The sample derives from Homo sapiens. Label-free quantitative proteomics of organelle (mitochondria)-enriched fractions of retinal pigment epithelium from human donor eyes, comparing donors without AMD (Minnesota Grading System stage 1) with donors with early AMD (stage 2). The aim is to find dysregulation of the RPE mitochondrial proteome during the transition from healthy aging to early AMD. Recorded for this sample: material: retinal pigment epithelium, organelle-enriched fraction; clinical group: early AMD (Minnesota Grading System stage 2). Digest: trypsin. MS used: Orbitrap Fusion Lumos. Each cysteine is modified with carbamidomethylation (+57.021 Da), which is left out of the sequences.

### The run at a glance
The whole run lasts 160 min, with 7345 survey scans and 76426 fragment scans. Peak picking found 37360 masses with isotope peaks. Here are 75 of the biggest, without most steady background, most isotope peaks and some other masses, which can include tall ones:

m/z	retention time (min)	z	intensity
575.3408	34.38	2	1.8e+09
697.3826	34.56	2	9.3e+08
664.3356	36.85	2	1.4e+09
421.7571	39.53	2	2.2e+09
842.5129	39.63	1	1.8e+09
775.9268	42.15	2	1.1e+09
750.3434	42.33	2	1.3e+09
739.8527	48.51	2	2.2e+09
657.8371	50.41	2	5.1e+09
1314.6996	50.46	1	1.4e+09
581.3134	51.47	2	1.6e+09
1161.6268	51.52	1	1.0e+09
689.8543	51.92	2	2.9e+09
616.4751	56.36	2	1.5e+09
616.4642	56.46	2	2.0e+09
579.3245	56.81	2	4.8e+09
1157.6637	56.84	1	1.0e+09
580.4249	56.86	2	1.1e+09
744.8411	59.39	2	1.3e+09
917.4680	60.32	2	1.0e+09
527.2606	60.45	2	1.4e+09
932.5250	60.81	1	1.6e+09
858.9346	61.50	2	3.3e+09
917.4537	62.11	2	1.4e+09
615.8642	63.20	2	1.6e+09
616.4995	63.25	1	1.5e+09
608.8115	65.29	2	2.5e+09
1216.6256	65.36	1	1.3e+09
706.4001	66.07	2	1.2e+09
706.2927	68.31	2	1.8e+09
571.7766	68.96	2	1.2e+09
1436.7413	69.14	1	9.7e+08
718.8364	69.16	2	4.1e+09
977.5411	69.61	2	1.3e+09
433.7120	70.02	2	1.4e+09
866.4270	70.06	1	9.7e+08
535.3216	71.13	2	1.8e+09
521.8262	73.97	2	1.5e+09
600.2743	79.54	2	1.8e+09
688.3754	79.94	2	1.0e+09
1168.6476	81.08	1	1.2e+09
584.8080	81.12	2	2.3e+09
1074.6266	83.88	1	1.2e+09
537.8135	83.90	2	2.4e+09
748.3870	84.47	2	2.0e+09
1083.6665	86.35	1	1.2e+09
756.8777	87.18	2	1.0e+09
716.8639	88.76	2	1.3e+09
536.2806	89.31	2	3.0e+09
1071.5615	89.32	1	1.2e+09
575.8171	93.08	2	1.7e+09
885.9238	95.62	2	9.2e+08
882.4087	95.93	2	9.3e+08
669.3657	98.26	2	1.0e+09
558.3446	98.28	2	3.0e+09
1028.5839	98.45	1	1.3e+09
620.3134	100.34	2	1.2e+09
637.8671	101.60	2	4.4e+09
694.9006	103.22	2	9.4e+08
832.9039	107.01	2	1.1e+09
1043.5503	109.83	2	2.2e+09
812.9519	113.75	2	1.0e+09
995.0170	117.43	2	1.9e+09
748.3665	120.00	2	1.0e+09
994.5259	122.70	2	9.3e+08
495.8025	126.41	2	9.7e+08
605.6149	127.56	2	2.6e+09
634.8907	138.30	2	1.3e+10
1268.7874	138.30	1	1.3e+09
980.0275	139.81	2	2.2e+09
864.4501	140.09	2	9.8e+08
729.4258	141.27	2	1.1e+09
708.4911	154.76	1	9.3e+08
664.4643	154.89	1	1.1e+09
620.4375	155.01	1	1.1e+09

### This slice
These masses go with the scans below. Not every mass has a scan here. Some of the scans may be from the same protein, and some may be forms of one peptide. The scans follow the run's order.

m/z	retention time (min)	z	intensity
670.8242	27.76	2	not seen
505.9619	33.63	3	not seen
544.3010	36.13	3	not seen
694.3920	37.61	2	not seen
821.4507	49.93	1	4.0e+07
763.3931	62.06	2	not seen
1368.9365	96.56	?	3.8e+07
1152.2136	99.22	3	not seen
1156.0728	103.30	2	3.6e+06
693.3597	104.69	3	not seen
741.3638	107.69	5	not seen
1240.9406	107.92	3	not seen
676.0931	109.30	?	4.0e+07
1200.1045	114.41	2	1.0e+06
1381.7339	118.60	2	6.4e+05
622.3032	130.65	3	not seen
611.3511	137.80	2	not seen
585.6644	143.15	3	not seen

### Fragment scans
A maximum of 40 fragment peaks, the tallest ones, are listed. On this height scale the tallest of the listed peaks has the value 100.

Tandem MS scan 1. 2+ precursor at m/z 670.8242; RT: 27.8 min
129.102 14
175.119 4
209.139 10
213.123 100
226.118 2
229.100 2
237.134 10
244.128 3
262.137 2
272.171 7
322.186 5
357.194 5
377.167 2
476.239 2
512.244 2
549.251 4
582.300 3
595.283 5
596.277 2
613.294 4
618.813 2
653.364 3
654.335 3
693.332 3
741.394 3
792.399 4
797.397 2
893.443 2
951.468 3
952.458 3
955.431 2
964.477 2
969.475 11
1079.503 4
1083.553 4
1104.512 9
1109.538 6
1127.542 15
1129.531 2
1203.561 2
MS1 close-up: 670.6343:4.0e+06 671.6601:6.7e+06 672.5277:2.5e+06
Identified fragments: 262.137 is y2, 377.167 is y3, 549.251 is y5, 1104.512 is y11, 237.134 is b2, 693.332 is b7, 792.399 is b8, 893.443 is b9, 964.477 is b10, 1079.503 is b11, 244.128 is y2-H2O, 209.139 is a2
Shortlist:
  HVGDLGNVTADKD (confidence 99%)

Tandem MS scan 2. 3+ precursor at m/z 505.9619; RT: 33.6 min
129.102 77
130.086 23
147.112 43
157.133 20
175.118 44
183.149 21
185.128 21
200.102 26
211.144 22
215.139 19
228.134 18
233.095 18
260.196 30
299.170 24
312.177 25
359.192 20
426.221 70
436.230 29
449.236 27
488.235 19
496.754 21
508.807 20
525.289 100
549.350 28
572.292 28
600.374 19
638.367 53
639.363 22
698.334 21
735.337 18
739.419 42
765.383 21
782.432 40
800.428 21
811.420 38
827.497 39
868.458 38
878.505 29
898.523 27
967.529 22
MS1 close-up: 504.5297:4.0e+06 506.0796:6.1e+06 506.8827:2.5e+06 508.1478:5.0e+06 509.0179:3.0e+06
Identified fragments: 175.118 is y1, 312.177 is y2, 426.221 is y3, 525.289 is y4, 638.367 is y5, 739.419 is y6, 868.458 is y7, 967.529 is y8, 549.350 is b5, 878.505 is b8
Shortlist:
  KLHAVVETLVNHR (confidence 99%)
Likely also present: IANLLKPDK [z=2] - 147.112 is y1, 185.128 is b2, 299.170 is b3, 359.192 is y3, 600.374 is y5, 827.497 is y7

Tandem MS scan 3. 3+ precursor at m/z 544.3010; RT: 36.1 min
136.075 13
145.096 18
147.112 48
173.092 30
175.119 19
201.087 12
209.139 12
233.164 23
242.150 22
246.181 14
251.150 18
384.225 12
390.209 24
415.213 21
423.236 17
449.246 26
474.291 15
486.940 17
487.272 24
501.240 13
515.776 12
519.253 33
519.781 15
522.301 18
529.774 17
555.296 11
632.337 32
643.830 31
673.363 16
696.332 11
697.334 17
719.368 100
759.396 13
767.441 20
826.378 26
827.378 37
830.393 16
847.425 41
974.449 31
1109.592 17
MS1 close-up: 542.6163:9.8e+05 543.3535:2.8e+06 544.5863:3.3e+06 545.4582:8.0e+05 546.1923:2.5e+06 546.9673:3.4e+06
Identified fragments: 147.112 is y1, 246.181 is y2, 474.291 is y4, 767.441 is y7, 384.225 is y7 2+, 519.781 is y10 2+, 1109.592 is y11, 555.296 is y11 2+, 673.363 is y13 2+, 449.246 is y13 3+, 486.940 is y14 3+, 173.092 is b2, 423.236 is b4, 522.301 is b5, 529.774 is b11 2+, 643.830 is b13 2+, 145.096 is a2, 487.272 is y14 3+ isotope
Shortlist:
  TALHVAAAEGHVEVVK (confidence 99%)
Likely also present: AGLQSLEASGR [z=2] - 175.119 is y1, 242.150 is b3, 390.209 is y4, 519.253 is y5, 632.337 is y6, 719.368 is y7, 847.425 is y8

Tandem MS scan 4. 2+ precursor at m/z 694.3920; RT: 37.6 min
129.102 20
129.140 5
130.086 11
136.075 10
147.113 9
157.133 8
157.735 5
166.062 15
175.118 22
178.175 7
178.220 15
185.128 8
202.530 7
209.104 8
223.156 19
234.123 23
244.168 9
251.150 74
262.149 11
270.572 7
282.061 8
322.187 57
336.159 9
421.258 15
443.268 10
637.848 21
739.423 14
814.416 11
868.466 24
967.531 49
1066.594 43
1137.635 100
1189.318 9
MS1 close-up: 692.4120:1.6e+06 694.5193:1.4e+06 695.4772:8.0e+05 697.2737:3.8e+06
Compared with scan 2, this peptide measures about 128.09 Da lighter. Recurring here: scan 2's y1, y6, y7 and y8. Moved by the same mass: that scan's b5 to 421.258 (b4 here).
Identified fragments: 175.118 is y1, 739.423 is y6, 868.466 is y7, 967.531 is y8, 1066.594 is y9, 1137.635 is y10, 637.848 is y11 2+, 251.150 is b2, 322.187 is b3, 421.258 is b4, 223.156 is a2, 209.104 is internal HA
Shortlist:
  LHAVVETLVNHR (confidence 99%)

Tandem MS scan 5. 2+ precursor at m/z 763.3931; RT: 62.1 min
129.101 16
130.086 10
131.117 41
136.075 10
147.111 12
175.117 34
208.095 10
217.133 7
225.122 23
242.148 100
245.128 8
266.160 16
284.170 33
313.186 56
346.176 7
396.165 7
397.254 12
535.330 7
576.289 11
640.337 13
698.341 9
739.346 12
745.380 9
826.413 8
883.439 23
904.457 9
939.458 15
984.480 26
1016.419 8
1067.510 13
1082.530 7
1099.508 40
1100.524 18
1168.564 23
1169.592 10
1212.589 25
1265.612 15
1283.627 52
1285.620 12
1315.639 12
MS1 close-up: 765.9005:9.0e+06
Identified fragments: 175.117 is y1, 576.289 is y4, 739.346 is y5, 939.458 is y7, 1067.510 is y8, 1168.564 is y9, 1315.639 is y10, 698.341 is y11-NH3 2+, 136.075 is Imm-Y
Shortlist:
  LPFTQSIYTHYR (confidence 98%)
Likely also present: LQALDTGWNELHK [z=2] - 147.111 is y1, 242.148 is b2, 284.170 is y2, 313.186 is b3, 397.254 is y3, 640.337 is y5, 826.413 is y6, 883.439 is y7, 984.480 is y8, 1099.508 is y9, 1212.589 is y10, 1283.627 is y11

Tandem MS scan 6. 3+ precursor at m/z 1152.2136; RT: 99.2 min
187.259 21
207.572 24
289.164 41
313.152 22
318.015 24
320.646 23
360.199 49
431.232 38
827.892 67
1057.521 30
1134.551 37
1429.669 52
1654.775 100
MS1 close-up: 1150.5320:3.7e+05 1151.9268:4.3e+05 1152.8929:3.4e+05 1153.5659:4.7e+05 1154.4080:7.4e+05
Identified fragments: 289.164 is y2, 360.199 is y3, 431.232 is y4, 1057.521 is y9, 1429.669 is y13, 1654.775 is y16, 827.892 is y16 2+, 313.152 is internal PNT
Shortlist:
  LSLPNTAWGSPSPEAAGYPGAGAEDEQQQLAANR via the M+1 peak (confidence 60%)

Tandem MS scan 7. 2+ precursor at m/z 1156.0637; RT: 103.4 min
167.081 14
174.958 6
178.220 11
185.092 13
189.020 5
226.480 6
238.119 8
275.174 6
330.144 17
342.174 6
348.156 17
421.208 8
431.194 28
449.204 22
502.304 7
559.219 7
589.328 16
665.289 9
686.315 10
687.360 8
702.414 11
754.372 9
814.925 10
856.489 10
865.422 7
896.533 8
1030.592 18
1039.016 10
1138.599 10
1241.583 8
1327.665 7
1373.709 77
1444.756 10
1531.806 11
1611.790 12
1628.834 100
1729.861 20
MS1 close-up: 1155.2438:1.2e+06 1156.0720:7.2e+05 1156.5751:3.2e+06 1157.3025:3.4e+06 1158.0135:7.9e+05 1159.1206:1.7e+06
Identified fragments: 275.174 is y2, 502.304 is y4, 589.328 is y5, 702.414 is y6, 1030.592 is y9, 1373.709 is y12, 687.360 is y12 2+, 1444.756 is y13, 1531.806 is y14, 1628.834 is y15, 814.925 is y15 2+, 1729.861 is y16, 1039.016 is y19 2+, 1611.790 is y15-NH3, 665.289 is b6-H2O, 167.081 is internal PS-H2O, 185.092 is internal PS, 330.144 is internal PSY-H2O, 348.156 is internal PSY, 449.204 is internal PSYT, 559.219 is internal PMDTN
Shortlist:
  YAPSYTPSAPMDTNLLSNIQK (confidence 99%)

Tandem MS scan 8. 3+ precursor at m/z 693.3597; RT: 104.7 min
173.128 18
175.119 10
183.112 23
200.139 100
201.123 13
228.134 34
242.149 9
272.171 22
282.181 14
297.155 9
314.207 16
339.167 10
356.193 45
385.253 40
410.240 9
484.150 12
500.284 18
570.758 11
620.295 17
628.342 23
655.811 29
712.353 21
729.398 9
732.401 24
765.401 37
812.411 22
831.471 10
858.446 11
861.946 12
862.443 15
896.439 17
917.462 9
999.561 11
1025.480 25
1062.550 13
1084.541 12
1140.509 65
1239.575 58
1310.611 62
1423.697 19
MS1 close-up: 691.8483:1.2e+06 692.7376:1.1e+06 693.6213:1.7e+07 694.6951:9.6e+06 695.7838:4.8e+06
Identified fragments: 175.119 is y1, 272.171 is y2, 385.253 is y3, 500.284 is y4, 628.342 is y5, 765.401 is y6, 896.439 is y7, 1025.480 is y8, 1140.509 is y9, 570.758 is y9 2+, 1239.575 is y10, 620.295 is y10 2+, 1310.611 is y11, 655.811 is y11 2+, 1423.697 is y12, 712.353 is y12 2+, 812.411 is y14 2+, 861.946 is y15 2+, 228.134 is b2, 356.193 is b3, 917.462 is y16-NH3 2+, 339.167 is b3-NH3, 200.139 is a2, 173.128 is internal SL-CO, 183.112 is internal SL-H2O, 201.123 is internal SL, 242.149 is internal LQ, 314.207 is internal SLL, 862.443 is y15 2+ isotope
Shortlist:
  NLQVSLLAVDEMHQDLPR (confidence 99%)

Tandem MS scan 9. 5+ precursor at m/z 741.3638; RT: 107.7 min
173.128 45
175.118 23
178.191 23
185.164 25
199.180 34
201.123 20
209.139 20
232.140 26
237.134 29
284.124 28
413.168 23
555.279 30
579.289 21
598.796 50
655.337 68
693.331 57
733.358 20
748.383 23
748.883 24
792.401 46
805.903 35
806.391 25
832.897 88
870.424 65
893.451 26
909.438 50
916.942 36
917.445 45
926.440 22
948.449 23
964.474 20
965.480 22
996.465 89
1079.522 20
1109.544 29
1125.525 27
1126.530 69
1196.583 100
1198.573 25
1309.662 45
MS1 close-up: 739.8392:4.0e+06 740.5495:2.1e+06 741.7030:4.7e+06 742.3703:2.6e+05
Identified fragments: 175.118 is y1, 232.140 is y2, 909.438 is y8, 996.465 is y9, 1109.544 is y10, 555.279 is y10 2+, 1196.583 is y11, 598.796 is y11 2+, 1309.662 is y12, 655.337 is y12 2+, 748.383 is y14 2+, 805.903 is y15 2+, 870.424 is y16 2+, 237.134 is b2, 579.289 is b6, 693.331 is b7, 792.401 is b8, 893.451 is b9, 964.474 is b10, 1079.522 is b11, 832.897 is b17 2+, 916.942 is b19-H2O 2+, 917.445 is b19-NH3 2+, 209.139 is a2, 173.128 is internal VT-CO, 201.123 is internal VT, 748.883 is y14 2+ isotope, 965.480 is b10 isotope
Shortlist:
  HVGDLGNVTADKDGVADVSIEDSVISLSGD(-h2o)HCIIGR (confidence 40%)

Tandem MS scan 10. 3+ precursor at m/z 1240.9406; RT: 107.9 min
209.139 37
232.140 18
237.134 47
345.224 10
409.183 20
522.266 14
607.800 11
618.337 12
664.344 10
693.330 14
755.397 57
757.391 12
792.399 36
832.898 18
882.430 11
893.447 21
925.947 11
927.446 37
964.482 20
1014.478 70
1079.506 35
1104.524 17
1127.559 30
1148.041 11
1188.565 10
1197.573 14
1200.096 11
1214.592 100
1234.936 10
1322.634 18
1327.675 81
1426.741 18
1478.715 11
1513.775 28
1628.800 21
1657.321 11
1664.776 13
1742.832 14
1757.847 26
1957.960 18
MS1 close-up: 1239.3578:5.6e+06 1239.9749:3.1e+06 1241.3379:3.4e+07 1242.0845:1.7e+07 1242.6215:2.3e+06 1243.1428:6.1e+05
Against scan 1, this peptide measures about 2380.17 Da heavier. Recurring here: that scan's b2, b7, b8, b9, b10 and b11.
Identified fragments: 232.140 is y2, 345.224 is y3, 618.337 is y5, 755.397 is y6, 927.446 is y8, 1014.478 is y9, 1127.559 is y10, 1214.592 is y11, 607.800 is y11 2+, 1327.675 is y12, 664.344 is y12 2+, 1426.741 is y13, 1513.775 is y14, 757.391 is y14 2+, 1628.800 is y15, 1757.847 is y16, 1957.960 is y18, 1200.096 is y23 2+, 1742.832 is y34 2+, 237.134 is b2, 409.183 is b4, 522.266 is b5, 693.330 is b7, 792.399 is b8, 893.447 is b9, 964.482 is b10, 1079.506 is b11, 1322.634 is b13, 1478.715 is b15, 1664.776 is b17, 832.898 is b17 2+, 882.430 is b18 2+, 925.947 is b19 2+, 1104.524 is b22 2+, 1148.041 is b23 2+, 1197.573 is b24 2+, 1188.565 is b24-H2O 2+, 209.139 is a2, 1234.936 is precursor-H2O 3+
Shortlist:
  HVGDLGNVTADKDGVADVSIEDSVISLSGDHCIIGR (confidence 99%)

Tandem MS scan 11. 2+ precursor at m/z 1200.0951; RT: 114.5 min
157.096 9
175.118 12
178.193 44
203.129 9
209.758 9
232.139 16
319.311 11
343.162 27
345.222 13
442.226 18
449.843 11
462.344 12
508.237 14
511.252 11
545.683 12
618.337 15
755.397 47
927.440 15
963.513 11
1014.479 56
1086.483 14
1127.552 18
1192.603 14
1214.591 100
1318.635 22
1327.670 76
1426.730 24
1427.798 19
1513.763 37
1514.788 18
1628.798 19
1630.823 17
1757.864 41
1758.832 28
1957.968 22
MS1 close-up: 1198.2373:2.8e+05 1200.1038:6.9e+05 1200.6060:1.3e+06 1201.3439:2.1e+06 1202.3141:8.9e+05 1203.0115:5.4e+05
Compared with scan 10, the neutral mass is about 1321.62 Da lighter. Shared peaks include that scan's y10, y11, y12, y13, y14, y15, y16 and y18. Moved by the same mass: that scan's b15 to 157.096 (b2 here).
Identified fragments: 175.118 is y1, 232.139 is y2, 345.222 is y3, 618.337 is y5, 755.397 is y6, 927.440 is y8, 1014.479 is y9, 1127.552 is y10, 1214.591 is y11, 1327.670 is y12, 1426.730 is y13, 1513.763 is y14, 1628.798 is y15, 1757.864 is y16, 1957.968 is y18, 157.096 is b2, 343.162 is b4, 442.226 is b5, 511.252 is b6-H2O
Shortlist:
  GVADVSIEDSVISLSGDHCIIGR (confidence 99%)

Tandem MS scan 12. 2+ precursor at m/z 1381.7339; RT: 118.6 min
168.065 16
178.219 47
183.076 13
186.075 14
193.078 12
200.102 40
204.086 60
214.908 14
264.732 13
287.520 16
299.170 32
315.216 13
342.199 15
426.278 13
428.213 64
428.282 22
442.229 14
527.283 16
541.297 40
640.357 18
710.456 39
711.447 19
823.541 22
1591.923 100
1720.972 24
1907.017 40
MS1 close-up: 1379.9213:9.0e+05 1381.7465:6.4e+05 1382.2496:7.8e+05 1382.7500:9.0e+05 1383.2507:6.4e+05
Identified fragments: 428.282 is y4, 710.456 is y7, 823.541 is y8, 1591.923 is y15, 1720.972 is y16, 1907.017 is y18, 200.102 is b2, 299.170 is b3, 428.213 is b4, 541.297 is b5, 640.357 is b6, 183.076 is b2-NH3, 342.199 is internal VEI
Shortlist:
  AQVEIVTDGEEPAEMIQVLGPKPALK (confidence 90%)

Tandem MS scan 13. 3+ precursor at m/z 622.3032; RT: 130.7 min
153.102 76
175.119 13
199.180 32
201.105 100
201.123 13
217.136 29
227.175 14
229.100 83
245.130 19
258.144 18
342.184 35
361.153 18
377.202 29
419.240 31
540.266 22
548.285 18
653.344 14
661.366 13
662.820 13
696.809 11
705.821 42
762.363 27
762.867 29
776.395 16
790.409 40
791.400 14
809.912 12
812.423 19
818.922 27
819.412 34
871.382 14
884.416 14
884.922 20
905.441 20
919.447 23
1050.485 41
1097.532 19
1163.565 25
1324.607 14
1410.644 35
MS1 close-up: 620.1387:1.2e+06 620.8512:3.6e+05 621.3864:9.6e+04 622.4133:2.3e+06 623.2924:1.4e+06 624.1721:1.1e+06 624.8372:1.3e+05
Identified fragments: 377.202 is y3, 540.266 is y4, 653.344 is y5, 790.409 is y6, 919.447 is y7, 1050.485 is y8, 1163.565 is y9, 1410.644 is y11, 705.821 is y11 2+, 762.363 is y12 2+, 884.416 is y14 2+, 229.100 is b2, 342.184 is b3, 258.144 is y2-H2O, 696.809 is y11-H2O 2+, 809.912 is y13-H2O 2+, 201.105 is a2, 199.180 is internal IL-CO, 201.123 is internal LS, 217.136 is internal MI-CO, 227.175 is internal IL, 245.130 is internal MI, 361.153 is internal LSC, 762.867 is y12 2+ isotope, 884.922 is y14 2+ isotope
Shortlist:
  PMILSCLMEHLYTEK (confidence 99%)

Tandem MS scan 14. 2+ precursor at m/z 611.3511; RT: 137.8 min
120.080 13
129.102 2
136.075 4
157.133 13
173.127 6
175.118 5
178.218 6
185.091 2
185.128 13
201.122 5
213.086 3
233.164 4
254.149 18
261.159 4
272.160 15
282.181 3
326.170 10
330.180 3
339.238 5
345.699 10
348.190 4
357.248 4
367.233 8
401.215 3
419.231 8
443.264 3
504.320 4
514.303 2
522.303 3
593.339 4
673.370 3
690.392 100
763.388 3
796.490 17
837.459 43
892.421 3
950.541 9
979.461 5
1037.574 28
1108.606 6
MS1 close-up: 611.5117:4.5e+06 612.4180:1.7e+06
Identified fragments: 175.118 is y1, 522.303 is y4, 593.339 is y5, 690.392 is y6, 345.699 is y6 2+, 837.459 is y7, 419.231 is y7 2+, 950.541 is y8, 1037.574 is y9, 1108.606 is y10, 185.128 is b2, 272.160 is b3, 673.370 is y6-NH3, 254.149 is b3-H2O, 367.233 is b4-H2O, 514.303 is b5-H2O, 157.133 is a2, 173.127 is internal SL-CO, 201.122 is internal SL, 233.164 is internal LF-CO, 261.159 is internal LF, 282.181 is internal PAL, 330.180 is internal SLF-H2O, 348.190 is internal SLF, 120.080 is Imm-F
Shortlist:
  LASLFPALFSR (confidence 99%)

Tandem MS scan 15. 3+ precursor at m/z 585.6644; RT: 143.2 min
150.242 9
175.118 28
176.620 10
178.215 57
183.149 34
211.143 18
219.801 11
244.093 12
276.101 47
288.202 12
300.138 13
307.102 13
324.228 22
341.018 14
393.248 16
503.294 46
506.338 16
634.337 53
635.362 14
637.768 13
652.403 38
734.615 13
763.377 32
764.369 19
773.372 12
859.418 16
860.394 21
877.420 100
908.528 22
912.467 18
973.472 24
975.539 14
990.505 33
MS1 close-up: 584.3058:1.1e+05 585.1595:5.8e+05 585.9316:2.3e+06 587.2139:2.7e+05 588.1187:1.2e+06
Identified fragments: 175.118 is y1, 288.202 is y2, 503.294 is y4, 634.337 is y5, 763.377 is y6, 877.420 is y7, 990.505 is y8, 211.143 is b2, 324.228 is b3, 652.403 is b6, 860.394 is y7-NH3, 973.472 is y8-NH3, 183.149 is a2, 244.093 is internal NE
Shortlist:
  PILLQSLLNEMNTLR (confidence 99%)

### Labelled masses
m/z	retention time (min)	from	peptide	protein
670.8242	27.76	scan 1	HVGDLGNVTADKD	SOD1
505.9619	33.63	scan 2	KLHAVVETLVNHR	SNX1
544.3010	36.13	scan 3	TALHVAAAEGHVEVVK	GLS
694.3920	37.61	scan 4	LHAVVETLVNHR	SNX1
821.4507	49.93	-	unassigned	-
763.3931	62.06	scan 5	LPFTQSIYTHYR	TRAPPC14
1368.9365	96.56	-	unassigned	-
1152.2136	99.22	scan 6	LSLPNTAWGSPSPEAAGYPGAGAEDEQQQLAANR via the M+1 peak (uncertain)	MTSS2, if the peptide is right
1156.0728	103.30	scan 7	YAPSYTPSAPMDTNLLSNIQK	VPS51
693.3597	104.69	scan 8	NLQVSLLAVDEMHQDLPR	BEST1
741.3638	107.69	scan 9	HVGDLGNVTADKDGVADVSIEDSVISLSGD(-h2o)HCIIGR (only a guess)	SOD1, if the peptide is right
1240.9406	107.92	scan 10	HVGDLGNVTADKDGVADVSIEDSVISLSGDHCIIGR	SOD1
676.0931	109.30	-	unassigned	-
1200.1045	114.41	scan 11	GVADVSIEDSVISLSGDHCIIGR	SOD1
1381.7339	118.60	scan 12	AQVEIVTDGEEPAEMIQVLGPKPALK	CAPG
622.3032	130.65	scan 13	PMILSCLMEHLYTEK	GLG1
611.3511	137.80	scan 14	LASLFPALFSR	MINPP1
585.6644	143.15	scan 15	PILLQSLLNEMNTLR	BEST1

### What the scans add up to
- Scans 1, 10 and 11: 3 peptides of Superoxide dismutase [Cu-Zn] (SOD1, P00441). These scans cover residues 81-116 of its 154 residues. Scan 9 may belong here too.
- Scans 2 and 4: 2 peptides of Sorting nexin-1 (SNX1, Q13596). These scans cover residues 325-337 of its 522 residues.
- Scans 8 and 15: 2 peptides of Bestrophin-1 (BEST1, O76090). These scans cover residues 204-218 and 314-331 of its 585 residues.